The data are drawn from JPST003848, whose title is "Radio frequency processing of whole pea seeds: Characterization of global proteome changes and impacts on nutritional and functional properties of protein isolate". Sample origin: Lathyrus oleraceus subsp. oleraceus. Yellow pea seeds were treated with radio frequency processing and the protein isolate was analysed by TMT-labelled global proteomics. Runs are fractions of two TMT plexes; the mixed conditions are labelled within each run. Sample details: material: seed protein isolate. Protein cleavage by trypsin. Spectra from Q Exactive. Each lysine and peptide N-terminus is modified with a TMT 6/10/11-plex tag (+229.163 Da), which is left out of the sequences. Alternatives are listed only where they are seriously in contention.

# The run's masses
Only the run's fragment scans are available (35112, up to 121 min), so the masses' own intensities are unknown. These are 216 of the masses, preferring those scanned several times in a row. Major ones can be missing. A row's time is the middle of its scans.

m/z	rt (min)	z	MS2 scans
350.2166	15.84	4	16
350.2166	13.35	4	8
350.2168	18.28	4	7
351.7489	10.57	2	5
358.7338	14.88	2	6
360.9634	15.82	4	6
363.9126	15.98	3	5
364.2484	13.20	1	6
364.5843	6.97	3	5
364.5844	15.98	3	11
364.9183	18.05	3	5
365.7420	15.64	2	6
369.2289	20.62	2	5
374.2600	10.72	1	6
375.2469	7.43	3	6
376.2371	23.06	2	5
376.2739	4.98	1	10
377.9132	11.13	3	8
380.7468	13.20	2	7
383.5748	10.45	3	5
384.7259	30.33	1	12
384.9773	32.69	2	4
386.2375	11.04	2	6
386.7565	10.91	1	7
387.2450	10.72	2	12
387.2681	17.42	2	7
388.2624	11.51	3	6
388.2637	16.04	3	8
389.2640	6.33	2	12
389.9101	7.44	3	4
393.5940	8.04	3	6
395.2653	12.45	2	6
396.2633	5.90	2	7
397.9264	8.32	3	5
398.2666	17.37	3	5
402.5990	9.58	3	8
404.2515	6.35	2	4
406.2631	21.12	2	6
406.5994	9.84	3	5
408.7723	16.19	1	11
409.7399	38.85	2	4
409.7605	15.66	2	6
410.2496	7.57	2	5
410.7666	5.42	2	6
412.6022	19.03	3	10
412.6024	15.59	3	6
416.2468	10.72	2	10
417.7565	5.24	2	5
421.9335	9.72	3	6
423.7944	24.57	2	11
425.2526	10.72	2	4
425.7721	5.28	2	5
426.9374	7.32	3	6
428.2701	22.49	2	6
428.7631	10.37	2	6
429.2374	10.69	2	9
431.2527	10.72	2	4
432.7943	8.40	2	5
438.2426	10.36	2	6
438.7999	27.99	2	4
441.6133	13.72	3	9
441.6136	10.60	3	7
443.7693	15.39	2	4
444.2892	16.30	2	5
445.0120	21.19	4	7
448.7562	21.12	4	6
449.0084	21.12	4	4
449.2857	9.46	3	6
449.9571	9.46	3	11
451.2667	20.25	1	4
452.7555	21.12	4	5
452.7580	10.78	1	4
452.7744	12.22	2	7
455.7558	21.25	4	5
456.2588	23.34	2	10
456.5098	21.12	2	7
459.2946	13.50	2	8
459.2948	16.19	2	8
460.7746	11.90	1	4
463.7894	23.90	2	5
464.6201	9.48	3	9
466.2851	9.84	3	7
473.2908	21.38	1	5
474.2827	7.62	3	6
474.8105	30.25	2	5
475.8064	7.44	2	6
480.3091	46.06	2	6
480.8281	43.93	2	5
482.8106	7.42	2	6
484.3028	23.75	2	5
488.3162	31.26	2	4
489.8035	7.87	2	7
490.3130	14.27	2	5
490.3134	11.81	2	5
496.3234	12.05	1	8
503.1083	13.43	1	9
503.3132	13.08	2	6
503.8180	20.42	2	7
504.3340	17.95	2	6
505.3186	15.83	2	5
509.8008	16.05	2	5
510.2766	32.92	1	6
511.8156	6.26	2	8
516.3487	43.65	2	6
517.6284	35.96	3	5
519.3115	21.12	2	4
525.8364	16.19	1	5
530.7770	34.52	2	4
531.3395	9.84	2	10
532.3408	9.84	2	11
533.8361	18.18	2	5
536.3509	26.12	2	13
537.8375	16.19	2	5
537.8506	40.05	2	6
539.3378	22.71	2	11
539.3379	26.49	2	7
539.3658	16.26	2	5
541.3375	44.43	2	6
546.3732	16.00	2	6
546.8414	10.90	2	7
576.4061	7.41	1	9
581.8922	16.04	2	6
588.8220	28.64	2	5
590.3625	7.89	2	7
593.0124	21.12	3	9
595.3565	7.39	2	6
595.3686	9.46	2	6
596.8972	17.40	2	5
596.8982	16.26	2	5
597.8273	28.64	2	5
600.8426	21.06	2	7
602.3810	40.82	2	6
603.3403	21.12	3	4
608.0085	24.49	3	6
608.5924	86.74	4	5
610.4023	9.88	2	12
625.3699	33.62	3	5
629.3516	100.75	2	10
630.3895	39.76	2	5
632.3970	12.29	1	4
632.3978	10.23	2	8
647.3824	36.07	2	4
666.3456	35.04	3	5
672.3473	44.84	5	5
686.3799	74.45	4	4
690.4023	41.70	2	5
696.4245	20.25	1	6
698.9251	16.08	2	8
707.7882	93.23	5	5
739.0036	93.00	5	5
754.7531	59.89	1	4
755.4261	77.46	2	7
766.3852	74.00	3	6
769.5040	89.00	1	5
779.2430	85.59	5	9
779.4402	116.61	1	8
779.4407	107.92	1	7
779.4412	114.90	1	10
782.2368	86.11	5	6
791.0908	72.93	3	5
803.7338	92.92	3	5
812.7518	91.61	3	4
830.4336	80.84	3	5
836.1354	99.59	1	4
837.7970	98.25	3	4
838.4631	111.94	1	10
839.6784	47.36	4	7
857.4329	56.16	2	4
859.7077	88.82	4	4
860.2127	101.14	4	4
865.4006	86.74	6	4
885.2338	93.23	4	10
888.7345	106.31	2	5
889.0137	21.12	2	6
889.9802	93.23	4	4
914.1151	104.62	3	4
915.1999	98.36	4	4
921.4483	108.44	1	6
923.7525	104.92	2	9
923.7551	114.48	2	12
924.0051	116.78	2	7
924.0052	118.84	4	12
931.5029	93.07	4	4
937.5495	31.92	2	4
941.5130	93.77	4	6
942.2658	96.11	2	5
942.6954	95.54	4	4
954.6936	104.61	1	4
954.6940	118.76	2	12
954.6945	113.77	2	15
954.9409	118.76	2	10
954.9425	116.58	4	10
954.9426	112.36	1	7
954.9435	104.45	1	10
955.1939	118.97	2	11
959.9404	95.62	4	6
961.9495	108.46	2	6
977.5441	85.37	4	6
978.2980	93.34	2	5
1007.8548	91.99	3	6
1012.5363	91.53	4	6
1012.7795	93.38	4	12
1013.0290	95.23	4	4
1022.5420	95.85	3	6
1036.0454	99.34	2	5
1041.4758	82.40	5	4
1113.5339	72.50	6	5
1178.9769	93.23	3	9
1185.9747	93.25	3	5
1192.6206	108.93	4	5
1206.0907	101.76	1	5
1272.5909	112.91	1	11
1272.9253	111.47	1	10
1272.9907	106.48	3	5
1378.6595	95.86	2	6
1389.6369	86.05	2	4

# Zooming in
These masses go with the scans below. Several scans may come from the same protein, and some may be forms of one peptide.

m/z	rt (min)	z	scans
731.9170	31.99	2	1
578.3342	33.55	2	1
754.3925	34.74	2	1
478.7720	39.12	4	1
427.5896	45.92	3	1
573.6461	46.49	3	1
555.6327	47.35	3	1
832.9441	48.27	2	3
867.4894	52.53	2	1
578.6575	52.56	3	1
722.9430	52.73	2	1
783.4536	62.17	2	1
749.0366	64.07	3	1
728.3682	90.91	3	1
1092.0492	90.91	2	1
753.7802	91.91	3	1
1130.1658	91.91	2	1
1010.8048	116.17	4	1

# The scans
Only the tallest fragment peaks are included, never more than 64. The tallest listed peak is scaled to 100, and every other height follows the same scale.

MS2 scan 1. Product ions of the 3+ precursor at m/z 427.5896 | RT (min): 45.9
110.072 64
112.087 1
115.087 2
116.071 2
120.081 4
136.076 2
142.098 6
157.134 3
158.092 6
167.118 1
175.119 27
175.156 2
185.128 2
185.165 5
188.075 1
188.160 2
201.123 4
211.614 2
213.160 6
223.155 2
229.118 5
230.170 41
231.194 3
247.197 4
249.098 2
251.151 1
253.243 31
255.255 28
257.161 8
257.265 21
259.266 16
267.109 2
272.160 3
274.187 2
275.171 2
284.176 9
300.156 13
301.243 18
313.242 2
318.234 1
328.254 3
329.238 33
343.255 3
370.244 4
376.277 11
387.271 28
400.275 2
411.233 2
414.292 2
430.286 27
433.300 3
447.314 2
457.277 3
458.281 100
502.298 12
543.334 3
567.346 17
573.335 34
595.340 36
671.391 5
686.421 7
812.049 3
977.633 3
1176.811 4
Hits: {"VEHIADLVR": "99%"}
Protein: Ubiquitin-like modifier-activating enzyme 5 (KIW84_051696, A0A9D5ADZ1)
Peak labels: Imm-H 110.07, Imm-R-NH3 112.09, internal IA-CO 157.13, y1-NH3 158.09, y1 175.12, internal IA 185.13, internal LV-CO 185.17, internal DL-CO 201.12, internal LV 213.16, internal HI-CO 223.16, internal DL 229.12, intact tag 230.17, internal EH-H2O 249.10, internal HI 251.15, y2-NH3 257.16, internal EH 267.11, y2 274.19, internal IAD 300.16, a1 301.24, b1 329.24, y3-NH3 370.24, y3 387.27, a2 430.29, b2 458.28, y4 502.30, a3 567.35, y5 573.34, b3 595.34, y6 686.42

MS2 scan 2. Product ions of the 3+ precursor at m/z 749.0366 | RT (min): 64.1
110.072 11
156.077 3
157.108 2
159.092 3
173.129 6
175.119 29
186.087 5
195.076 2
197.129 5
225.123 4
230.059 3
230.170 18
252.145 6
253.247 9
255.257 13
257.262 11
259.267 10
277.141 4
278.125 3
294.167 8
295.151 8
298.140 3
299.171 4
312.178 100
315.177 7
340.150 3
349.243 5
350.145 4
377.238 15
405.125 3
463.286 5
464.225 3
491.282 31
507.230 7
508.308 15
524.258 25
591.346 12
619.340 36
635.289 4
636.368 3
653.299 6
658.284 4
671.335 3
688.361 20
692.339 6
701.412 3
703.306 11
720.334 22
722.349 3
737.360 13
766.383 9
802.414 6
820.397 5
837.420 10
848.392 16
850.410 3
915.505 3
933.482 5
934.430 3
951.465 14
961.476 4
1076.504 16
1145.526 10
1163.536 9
Hits: {"M[Oxidation]VEISQRDQAEVGEDHR via the M+1 peak": "65%", "something unlisted": "35%"}
Protein: Uncharacterized protein (KIW84_054758, A0A9D4WTX7), if the peptide is right
Peak labels: Imm-H 110.07, y1-H2O 157.11, y1 175.12, intact tag 230.17, y2-H2O 294.17, y2-NH3 295.15, y2 312.18, y12 2+ 720.33, y14 2+ 820.40, b6 933.48, y16 2+ 934.43

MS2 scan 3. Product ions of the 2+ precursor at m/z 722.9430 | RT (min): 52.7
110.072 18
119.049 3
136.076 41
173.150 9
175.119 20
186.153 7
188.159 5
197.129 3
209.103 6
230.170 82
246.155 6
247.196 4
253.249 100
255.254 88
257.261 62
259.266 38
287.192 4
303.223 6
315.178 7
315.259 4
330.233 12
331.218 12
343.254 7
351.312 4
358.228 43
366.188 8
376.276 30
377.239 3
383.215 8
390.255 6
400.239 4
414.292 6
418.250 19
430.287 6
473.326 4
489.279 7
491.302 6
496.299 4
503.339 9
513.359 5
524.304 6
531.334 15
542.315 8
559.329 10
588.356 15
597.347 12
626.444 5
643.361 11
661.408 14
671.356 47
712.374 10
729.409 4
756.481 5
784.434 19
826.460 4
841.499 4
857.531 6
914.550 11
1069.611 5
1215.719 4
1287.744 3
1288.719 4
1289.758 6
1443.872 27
Hits: {"TSLGPVGLDK": "99%"}
Protein: T-complex protein 1 subunit alpha (KIW84_071694, A0A9D4VIY4)
Peak labels: intact tag 230.17, a1 303.22, b1 331.22, y1 376.28, a2 390.26, b2-H2O 400.24, b2 418.25, y2 491.30, a3 503.34, b3 531.33, b4 588.36, y4 661.41, b7 841.50, y6 857.53, y7 914.55, b9 1069.61

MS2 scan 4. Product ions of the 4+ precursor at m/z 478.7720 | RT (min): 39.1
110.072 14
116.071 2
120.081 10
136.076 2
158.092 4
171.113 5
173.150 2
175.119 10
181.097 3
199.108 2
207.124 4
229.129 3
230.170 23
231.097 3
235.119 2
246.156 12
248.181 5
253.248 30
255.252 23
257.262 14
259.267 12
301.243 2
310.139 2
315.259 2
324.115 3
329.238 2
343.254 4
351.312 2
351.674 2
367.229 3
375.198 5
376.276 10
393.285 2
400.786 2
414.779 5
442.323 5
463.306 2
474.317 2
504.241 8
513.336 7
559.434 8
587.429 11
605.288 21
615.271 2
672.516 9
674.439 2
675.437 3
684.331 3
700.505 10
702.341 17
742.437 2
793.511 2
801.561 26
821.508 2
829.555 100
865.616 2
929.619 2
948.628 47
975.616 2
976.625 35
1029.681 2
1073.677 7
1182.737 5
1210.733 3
Hits: {"KIEFPHPTEEAR": "99%"}
Protein: TATA-binding protein (KIW84_015806, A0A9D5H0W8)
Peak labels: Imm-H 110.07, Imm-F 120.08, y1-NH3 158.09, internal PT-CO 171.11, y1 175.12, internal PT-H2O 181.10, internal PT 199.11, internal PH-CO 207.12, y2-NH3 229.13, intact tag 230.17, internal TE 231.10, internal PH 235.12, y2 246.16, y6 2+ 351.67, y3 375.20, y4 504.24, a1 559.43, b1 587.43, y5 605.29, a2 672.52, y6-H2O 684.33, b2 700.51, y6 702.34, a3 801.56, b3 829.56, a4 948.63, b4 976.63, b5 1073.68, a6 1182.74, b6 1210.73

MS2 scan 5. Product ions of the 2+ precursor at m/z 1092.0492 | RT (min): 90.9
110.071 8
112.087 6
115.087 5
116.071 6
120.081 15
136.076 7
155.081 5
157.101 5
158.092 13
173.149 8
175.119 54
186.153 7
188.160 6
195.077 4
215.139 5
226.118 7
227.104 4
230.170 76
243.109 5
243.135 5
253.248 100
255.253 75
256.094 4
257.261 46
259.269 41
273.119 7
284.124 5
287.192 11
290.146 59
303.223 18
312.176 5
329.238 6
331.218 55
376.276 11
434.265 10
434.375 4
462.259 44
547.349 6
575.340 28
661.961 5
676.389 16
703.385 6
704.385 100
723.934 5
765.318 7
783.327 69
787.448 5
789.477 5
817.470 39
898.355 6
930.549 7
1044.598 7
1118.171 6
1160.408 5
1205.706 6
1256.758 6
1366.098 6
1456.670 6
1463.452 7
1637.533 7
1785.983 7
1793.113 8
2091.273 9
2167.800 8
Hits: {"TMLELLNQLDGFSSDDR": "99%"}
Protein: TATA-binding protein (KIW84_015806, A0A9D5H0W8)
Peak labels: Imm-R-NH3 112.09, Imm-F 120.08, y1-NH3 158.09, y1 175.12, internal LE-CO 215.14, intact tag 230.17, internal NQ 243.11, internal LE 243.14, y2-NH3 273.12, y2 290.15, a1 303.22, b1 331.22, a2 434.27, b2 462.26, a3 547.35, b3 575.34, a4 676.39, b4 704.39, y7-H2O 765.32, y7 783.33, a5 789.48, b5 817.47, y8 898.36, b6 930.55, b7 1044.60

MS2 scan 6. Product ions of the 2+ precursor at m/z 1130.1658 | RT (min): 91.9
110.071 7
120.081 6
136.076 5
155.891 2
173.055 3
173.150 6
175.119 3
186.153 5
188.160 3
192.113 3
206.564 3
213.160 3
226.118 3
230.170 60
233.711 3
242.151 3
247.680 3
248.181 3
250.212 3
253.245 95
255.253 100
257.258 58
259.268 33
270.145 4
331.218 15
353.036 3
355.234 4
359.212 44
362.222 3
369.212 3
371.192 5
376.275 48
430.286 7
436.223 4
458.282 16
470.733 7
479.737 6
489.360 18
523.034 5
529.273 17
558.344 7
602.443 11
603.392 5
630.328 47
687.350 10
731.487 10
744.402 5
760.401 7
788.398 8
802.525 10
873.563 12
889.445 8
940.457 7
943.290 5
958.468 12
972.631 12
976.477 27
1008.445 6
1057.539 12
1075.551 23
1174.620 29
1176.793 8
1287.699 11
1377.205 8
Hits: {"EVGDGTTSVVIVAAELLK": "99%"}
Protein: T-complex protein 1 subunit alpha (KIW84_071694, A0A9D4VIY4)
Peak labels: internal GD 173.06, internal VI 213.16, intact tag 230.17, internal VAA 242.15, a1 331.22, internal IVAA 355.23, b1 359.21, internal VAAE 371.19, y1 376.28, a2 430.29, b2 458.28, y2 489.36, y3 602.44, b4 630.33, b5 687.35, y4 731.49, a6 760.40, b6 788.40, y5 802.53, y6 873.56, b7 889.45, b8-H2O 958.47, y7 972.63, b8 976.48, b9-H2O 1057.54, b9 1075.55, b10 1174.62, b11 1287.70

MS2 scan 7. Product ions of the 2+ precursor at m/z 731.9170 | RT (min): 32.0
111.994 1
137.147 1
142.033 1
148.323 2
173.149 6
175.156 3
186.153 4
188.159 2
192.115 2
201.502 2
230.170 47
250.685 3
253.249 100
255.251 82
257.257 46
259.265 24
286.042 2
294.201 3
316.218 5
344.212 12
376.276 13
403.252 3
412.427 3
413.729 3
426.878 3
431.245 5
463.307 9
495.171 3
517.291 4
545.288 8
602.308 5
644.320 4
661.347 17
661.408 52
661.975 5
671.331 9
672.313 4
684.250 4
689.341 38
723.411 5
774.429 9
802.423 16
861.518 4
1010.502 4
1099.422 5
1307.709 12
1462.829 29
Hits: {"NSNGSLPTSK": "99%"}
Protein: Succinate dehydrogenase [ubiquinone] flavoprotein subunit, mitochondrial (KIW84_024632, A0A9D4YG42)
Peak labels: intact tag 230.17, a1 316.22, b1 344.21, y1 376.28, a2 403.25, b2 431.25, y2 463.31, a3 517.29, b3 545.29, b4 602.31, a5 661.35, y4 661.41, b5-H2O 671.33, b5-NH3 672.31, b5 689.34, parent-NH3 2+ 723.41, a6 774.43, b6 802.42, y6 861.52, parent 1462.83

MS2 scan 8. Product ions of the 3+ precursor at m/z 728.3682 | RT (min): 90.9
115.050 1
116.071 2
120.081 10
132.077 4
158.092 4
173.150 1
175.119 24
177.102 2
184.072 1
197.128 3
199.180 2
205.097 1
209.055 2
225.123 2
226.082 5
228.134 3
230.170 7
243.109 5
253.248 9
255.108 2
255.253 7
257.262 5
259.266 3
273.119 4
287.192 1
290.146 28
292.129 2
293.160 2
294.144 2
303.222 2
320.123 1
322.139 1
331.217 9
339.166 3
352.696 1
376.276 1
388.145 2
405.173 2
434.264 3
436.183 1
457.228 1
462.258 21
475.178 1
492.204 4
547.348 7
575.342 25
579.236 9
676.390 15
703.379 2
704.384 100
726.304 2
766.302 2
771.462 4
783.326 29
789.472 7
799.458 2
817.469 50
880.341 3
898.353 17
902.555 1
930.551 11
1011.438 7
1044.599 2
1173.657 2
Same neutral mass as scan 5, in a different charge state and at about the same time. The peaks in common include scan 5's b4, b5, b6, b7, y1, y2, y7 and y8.
Hits: {"TMLELLNQLDGFSSDDR": "99%"}
Protein: TATA-binding protein (KIW84_015806, A0A9D5H0W8)
Peak labels: Imm-F 120.08, y1-NH3 158.09, y1 175.12, internal GF-CO 177.10, internal GF 205.10, internal LN 228.13, intact tag 230.17, internal NQ 243.11, y2-NH3 273.12, y2 290.15, internal GFS 292.13, a1 303.22, internal DGF 320.12, internal FSS 322.14, b1 331.22, y3-NH3 388.15, y3 405.17, a2 434.26, b2 462.26, y4-NH3 475.18, y4 492.20, a3 547.35, b3 575.34, y5 579.24, a4 676.39, b4 704.38, y6 726.30, y7-NH3 766.30, y7 783.33, a5 789.47, b5-H2O 799.46, b5 817.47, y8-H2O 880.34, y8 898.35, a6 902.56, b6 930.55, y9 1011.44, b7 1044.60

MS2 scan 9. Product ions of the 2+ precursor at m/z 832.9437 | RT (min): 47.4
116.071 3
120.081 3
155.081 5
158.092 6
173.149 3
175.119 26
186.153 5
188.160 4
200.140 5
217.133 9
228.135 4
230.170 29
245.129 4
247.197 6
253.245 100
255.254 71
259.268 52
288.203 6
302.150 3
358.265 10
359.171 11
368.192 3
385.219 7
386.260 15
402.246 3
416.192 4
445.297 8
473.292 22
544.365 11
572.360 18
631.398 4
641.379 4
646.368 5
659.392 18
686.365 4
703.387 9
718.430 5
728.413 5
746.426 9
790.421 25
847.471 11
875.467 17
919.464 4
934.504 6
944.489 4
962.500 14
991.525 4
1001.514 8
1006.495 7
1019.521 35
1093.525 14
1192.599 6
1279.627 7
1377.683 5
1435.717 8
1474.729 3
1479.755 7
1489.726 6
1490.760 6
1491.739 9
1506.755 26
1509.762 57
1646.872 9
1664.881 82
Hits: {"RSVSSESGPFNLR": "90%"}
Protein: Vicilin, 14 kDa component (P02856)
Peak labels: Imm-F 120.08, y1-NH3 158.09, y1 175.12, intact tag 230.17, y2 288.20, internal GPF 302.15, internal PFN 359.17, y3-NH3 385.22, y3 402.25, internal GPFN 416.19, b3 572.36, y5 646.37, b4 659.39, y6-NH3 686.37, y6 703.39, b5-H2O 728.41, b5 746.43, y7 790.42, b6 875.47, y8 919.46, b7-H2O 944.49, b7 962.50, b8-H2O 1001.51, y9 1006.50, b8 1019.52, y10 1093.53, y11 1192.60, y12 1279.63, b11 1377.68, b12 1490.76, parent 1664.88

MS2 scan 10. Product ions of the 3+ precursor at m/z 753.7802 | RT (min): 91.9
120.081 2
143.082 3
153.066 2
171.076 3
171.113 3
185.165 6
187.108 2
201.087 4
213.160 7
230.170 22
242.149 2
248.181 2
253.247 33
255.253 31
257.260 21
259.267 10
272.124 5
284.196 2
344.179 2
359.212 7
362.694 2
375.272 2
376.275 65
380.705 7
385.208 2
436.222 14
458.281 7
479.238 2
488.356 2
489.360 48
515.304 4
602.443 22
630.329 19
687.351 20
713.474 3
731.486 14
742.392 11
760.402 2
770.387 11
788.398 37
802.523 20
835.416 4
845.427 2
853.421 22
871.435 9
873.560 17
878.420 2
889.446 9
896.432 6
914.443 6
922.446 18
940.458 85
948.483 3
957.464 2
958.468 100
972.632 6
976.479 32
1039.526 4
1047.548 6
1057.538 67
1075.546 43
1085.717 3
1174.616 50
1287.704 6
The same neutral mass as scan 6, at another charge and at about the same time. The peaks in common include scan 6's b11, y1, y2, y3, y4, y5, y6 and y7.
Hits: {"EVGDGTTSVVIVAAELLK": "99%"}
Protein: T-complex protein 1 subunit alpha (KIW84_071694, A0A9D4VIY4)
Peak labels: internal AA 143.08, internal VA 171.11, internal VI-CO 185.17, internal SV 187.11, internal AE 201.09, internal VI 213.16, intact tag 230.17, internal VAA 242.15, internal VGD 272.12, internal IVA 284.20, b1 359.21, y1 376.28, internal AAEL 385.21, b2 458.28, y2 489.36, b3 515.30, y3 602.44, b4 630.33, b5 687.35, y4-H2O 713.47, y4 731.49, a6 760.40, b6-H2O 770.39, b6 788.40, y5 802.52, b7-H2O 871.44, y6 873.56, b7 889.45, a8 948.48, b8-H2O 958.47, y7 972.63, b8 976.48, a9 1047.55, b9-H2O 1057.54, b9 1075.55, y8 1085.72, b10 1174.62, b11 1287.70

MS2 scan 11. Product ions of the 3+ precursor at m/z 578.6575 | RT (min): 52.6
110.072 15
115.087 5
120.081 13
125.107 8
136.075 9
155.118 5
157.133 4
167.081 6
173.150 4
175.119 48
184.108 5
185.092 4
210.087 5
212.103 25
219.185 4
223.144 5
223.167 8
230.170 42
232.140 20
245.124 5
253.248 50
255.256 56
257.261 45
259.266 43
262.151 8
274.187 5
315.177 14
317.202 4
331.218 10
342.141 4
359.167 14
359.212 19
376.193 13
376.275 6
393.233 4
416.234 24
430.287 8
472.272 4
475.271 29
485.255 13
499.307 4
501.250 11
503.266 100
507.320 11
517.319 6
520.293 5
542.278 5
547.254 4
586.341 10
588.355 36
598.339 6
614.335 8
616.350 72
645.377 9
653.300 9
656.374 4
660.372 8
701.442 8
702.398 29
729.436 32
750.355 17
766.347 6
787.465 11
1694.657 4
Hits: {"SLSQGVTTASIIDGR": "90%"}
Protein: acetylglutamate kinase (KIW84_050929, A0A9D5AD54)
Peak labels: y1 175.12, intact tag 230.17, y2 232.14, b1 317.20, b2 430.29, b3-H2O 499.31, b3 517.32, b4 645.38, y6 660.37, b5 702.40

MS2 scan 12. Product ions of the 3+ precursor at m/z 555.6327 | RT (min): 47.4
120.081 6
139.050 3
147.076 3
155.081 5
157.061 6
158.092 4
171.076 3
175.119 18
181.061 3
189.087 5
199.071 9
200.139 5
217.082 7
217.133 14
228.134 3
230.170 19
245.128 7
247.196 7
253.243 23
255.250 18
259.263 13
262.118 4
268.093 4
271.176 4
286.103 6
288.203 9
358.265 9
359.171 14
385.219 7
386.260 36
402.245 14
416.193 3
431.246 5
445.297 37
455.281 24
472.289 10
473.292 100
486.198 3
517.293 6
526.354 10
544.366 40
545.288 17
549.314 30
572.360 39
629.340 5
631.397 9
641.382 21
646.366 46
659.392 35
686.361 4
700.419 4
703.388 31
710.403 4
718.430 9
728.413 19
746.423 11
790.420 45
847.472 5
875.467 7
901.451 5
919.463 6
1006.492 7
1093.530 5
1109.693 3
The same neutral mass as scan 9, at another charge and at about the same time. The peaks in common include scan 9's y2, y3, y5, y6, y7, y8, y9 and y10.
Hits: {"RSVSSESGPFNLR": "90%"}
Protein: Vicilin, 14 kDa component (P02856)
Peak labels: Imm-F 120.08, y1-NH3 158.09, y1 175.12, intact tag 230.17, y2-NH3 271.18, y2 288.20, internal PFN 359.17, y3-NH3 385.22, y3 402.25, internal GPFN 416.19, y4 549.31, y5-NH3 629.34, y5 646.37, y6-NH3 686.36, y6 703.39, y7 790.42, y8-H2O 901.45, y8 919.46, y9 1006.49, y10 1093.53

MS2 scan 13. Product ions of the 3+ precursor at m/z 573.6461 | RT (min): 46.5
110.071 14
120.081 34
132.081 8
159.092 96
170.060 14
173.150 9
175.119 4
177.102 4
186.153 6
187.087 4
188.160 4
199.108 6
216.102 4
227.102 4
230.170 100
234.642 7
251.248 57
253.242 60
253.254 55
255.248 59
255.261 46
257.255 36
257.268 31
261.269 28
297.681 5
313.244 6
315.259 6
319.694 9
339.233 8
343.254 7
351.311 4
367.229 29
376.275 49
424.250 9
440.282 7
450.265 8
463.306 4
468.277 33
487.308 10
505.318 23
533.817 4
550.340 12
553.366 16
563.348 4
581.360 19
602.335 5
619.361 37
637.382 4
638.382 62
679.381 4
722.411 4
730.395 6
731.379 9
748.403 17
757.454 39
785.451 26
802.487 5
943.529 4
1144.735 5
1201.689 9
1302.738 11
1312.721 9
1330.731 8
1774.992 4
Hits: {"HTLGFWENEK": "99%"}
Protein: Succinate dehydrogenase [ubiquinone] flavoprotein subunit, mitochondrial (KIW84_024632, A0A9D4YG42)
Peak labels: Imm-H 110.07, Imm-F 120.08, Imm-W 159.09, intact tag 230.17, b2 2+ 234.64, b4 2+ 319.69, a1 339.23, b1 367.23, y1 376.28, a2 440.28, b2-H2O 450.27, b2 468.28, y2-H2O 487.31, y2 505.32, a3 553.37, b3-H2O 563.35, b3 581.36, y3-NH3 602.34, y3 619.36, b4 638.38, y4-H2O 730.40, y4-NH3 731.38, y4 748.40, a5 757.45, b5 785.45

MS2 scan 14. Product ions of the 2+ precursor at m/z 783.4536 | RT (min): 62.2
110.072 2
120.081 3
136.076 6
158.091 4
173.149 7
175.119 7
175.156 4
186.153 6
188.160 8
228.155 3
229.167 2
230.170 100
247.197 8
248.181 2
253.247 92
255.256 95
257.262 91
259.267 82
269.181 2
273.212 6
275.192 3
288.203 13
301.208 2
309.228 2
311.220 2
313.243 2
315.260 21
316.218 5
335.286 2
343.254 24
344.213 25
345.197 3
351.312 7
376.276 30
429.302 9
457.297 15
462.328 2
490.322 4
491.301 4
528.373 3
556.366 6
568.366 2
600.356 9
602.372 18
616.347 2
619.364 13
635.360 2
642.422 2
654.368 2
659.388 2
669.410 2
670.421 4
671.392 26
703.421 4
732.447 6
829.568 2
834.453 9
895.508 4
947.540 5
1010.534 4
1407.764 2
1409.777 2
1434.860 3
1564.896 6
Hits: {"NLVDYLQDK": "99%"}
Protein: 60S ribosomal protein L12 (KIW84_011434, A0A9D5BEX2)
Peak labels: Imm-Y 136.08, intact tag 230.17, a1 316.22, b1 344.21, y1 376.28, a2 429.30, b2 457.30, y2 491.30, a3 528.37, b3 556.37, y3 619.36, b4-NH3 654.37, b4 671.39, y4 732.45, b5 834.45, y5 895.51, b6 947.54, y6 1010.53

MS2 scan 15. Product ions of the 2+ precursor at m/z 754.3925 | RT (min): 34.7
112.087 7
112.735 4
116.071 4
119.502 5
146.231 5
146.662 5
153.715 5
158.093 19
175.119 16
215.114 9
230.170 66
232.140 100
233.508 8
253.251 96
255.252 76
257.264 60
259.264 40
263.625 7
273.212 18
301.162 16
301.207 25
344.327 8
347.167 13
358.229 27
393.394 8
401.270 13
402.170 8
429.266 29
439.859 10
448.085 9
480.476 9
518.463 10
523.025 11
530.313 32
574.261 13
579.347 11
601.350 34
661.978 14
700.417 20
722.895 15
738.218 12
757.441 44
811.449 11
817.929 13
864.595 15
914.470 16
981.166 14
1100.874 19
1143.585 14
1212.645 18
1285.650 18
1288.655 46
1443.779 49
Hits: {"AGATAVGLSGM[Oxidation]DGR": "99%"}
Protein: acetylglutamate kinase (KIW84_050929, A0A9D5AD54)
Peak labels: Imm-R-NH3 112.09, y1-NH3 158.09, y1 175.12, y2-NH3 215.11, intact tag 230.17, y2 232.14, a1 273.21, b1 301.21, y3 347.17, b2 358.23, a3 401.27, b3 429.27, b4 530.31, y6-CH4SO 574.26, b5 601.35, b6 700.42, b7 757.44, y10-CH4SO 914.47, b12-CH4SO 1212.65

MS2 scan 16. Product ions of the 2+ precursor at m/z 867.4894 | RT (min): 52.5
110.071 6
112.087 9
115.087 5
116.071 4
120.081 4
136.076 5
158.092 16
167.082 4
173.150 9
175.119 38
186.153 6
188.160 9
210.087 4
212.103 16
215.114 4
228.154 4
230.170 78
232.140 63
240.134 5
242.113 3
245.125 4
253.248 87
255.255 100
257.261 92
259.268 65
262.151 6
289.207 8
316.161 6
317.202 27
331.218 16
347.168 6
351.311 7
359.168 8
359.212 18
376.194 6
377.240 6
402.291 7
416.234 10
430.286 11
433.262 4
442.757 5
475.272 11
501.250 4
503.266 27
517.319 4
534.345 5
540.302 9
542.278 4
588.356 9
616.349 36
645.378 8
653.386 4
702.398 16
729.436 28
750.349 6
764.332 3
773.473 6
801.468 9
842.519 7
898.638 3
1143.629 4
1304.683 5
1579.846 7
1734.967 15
Same neutral mass as scan 11, at another charge and at about the same time. The peaks in common include scan 11's b1, b2, b3, b4, b5, y1 and y2.
Hits: {"SLSQGVTTASIIDGR": "90%"}
Protein: acetylglutamate kinase (KIW84_050929, A0A9D5AD54)
Peak labels: Imm-R-NH3 112.09, y1-NH3 158.09, y1 175.12, y2-NH3 215.11, intact tag 230.17, y2 232.14, a1 289.21, b1 317.20, y3 347.17, a2 402.29, b2 430.29, b3 517.32, b4 645.38, b5 702.40, a6 773.47, b6 801.47, b10-H2O 1143.63, y13 1304.68

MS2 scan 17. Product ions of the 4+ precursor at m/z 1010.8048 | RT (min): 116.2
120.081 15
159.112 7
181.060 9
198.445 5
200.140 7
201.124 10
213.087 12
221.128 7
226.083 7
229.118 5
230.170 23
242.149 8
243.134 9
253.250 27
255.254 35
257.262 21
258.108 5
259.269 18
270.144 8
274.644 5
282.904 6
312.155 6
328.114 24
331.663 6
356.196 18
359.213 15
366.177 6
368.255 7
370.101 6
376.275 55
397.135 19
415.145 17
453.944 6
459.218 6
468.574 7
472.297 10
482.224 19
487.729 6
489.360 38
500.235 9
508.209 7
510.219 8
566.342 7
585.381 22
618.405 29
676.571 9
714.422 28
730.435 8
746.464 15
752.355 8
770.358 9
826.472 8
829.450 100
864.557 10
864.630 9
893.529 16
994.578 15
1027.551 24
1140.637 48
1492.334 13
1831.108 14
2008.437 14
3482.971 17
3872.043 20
Hits: {"ELLEDPTLPDDSLLELLQNLVDIDITFQELK": "90%"}
Protein: TFIIS N-terminal domain-containing protein (KIW84_052049, A0A9D4WLM8)
Peak labels: Imm-F 120.08, internal SL 201.12, internal DP 213.09, internal DI 229.12, intact tag 230.17, internal LQ 242.15, internal LE 243.13, internal QE 258.11, internal PDD 328.11, internal LQN 356.20, b1 359.21, y1 376.28, internal PDDS 415.15, b2 472.30, y2 489.36, b3 585.38, y3 618.41, b4 714.42, y4 746.46, b5 829.45, y5 893.53, y6 994.58, b7 1027.55, b8 1140.64

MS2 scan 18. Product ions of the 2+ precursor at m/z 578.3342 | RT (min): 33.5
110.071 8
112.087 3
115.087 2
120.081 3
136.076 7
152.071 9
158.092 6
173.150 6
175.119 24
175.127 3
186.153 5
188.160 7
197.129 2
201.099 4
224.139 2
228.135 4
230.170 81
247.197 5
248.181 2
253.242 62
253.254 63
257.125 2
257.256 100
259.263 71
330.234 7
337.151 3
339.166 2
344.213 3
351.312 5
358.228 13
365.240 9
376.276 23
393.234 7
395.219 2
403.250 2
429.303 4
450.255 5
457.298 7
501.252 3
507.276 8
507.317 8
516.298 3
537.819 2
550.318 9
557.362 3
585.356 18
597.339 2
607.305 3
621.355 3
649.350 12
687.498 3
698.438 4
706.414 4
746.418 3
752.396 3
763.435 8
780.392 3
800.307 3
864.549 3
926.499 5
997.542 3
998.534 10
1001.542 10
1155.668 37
Hits: {"YGGAAMK": "90%"}
Protein: acetylglutamate kinase (KIW84_050929, A0A9D5AD54)
Peak labels: Imm-Y 136.08, intact tag 230.17, a1 365.24, y1 376.28, b1 393.23, b2 450.26, b3 507.28, y2 507.32, a5 621.36, b5 649.35, y5 706.41, a6 752.40, y6 763.44, b6 780.39, parent 1155.67

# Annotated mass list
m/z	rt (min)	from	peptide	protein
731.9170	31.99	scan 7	NSNGSLPTSK	Succinate dehydrogenase [ubiquinone] flavoprotein subunit, mitochondrial (A0A9D4YG42)
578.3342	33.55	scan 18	YGGAAMK	acetylglutamate kinase (A0A9D5AD54)
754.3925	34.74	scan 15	AGATAVGLSGM[Oxidation]DGR	acetylglutamate kinase (A0A9D5AD54)
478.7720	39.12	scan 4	KIEFPHPTEEAR	TATA-binding protein (A0A9D5H0W8)
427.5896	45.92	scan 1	VEHIADLVR	Ubiquitin-like modifier-activating enzyme 5 (A0A9D5ADZ1)
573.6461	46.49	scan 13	HTLGFWENEK	Succinate dehydrogenase [ubiquinone] flavoprotein subunit, mitochondrial (A0A9D4YG42)
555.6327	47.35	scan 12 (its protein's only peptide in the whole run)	RSVSSESGPFNLR	Vicilin, 14 kDa component (P02856) (rests on one peptide)
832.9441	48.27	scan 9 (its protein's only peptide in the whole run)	RSVSSESGPFNLR	Vicilin, 14 kDa component (P02856) (rests on one peptide)
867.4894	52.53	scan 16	SLSQGVTTASIIDGR	acetylglutamate kinase (A0A9D5AD54)
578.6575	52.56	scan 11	SLSQGVTTASIIDGR	acetylglutamate kinase (A0A9D5AD54)
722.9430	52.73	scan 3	TSLGPVGLDK	T-complex protein 1 subunit alpha (A0A9D4VIY4)
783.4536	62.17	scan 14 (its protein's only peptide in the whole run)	NLVDYLQDK	60S ribosomal protein L12 (A0A9D5BEX2) (rests on one peptide)
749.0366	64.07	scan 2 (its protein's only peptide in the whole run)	M[Oxidation]VEISQRDQAEVGEDHR via the M+1 peak (uncertain)	Uncharacterized protein (A0A9D4WTX7), if the peptide is right (rests on one peptide)
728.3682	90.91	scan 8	TMLELLNQLDGFSSDDR	TATA-binding protein (A0A9D5H0W8)
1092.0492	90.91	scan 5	TMLELLNQLDGFSSDDR	TATA-binding protein (A0A9D5H0W8)
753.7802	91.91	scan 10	EVGDGTTSVVIVAAELLK	T-complex protein 1 subunit alpha (A0A9D4VIY4)
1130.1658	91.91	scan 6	EVGDGTTSVVIVAAELLK	T-complex protein 1 subunit alpha (A0A9D4VIY4)
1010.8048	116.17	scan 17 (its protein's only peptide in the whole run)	ELLEDPTLPDDSLLELLQNLVDIDITFQELK	TFIIS N-terminal domain-containing protein (A0A9D4WLM8) (rests on one peptide)

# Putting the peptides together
- Scans 3, 6 and 10: 2 peptides of T-complex protein 1 subunit alpha (KIW84_071694, A0A9D4VIY4). These scans cover residues 37-46 and 88-105 of its 544 residues.
- Scans 4, 5 and 8: 2 peptides of TATA-binding protein (KIW84_015806, A0A9D5H0W8). These scans cover residues 293-309 and 335-346 of its 423 residues.
- Scans 7 and 13: 2 peptides of Succinate dehydrogenase [ubiquinone] flavoprotein subunit, mitochondrial (KIW84_024632, A0A9D4YG42). These scans cover residues 485-494 and 592-601 of its 628 residues.
- Scans 11, 15, 16 and 18: 3 peptides of acetylglutamate kinase (KIW84_050929, A0A9D5AD54). These scans cover residues 86-92, 171-184 and 306-320 of its 341 residues.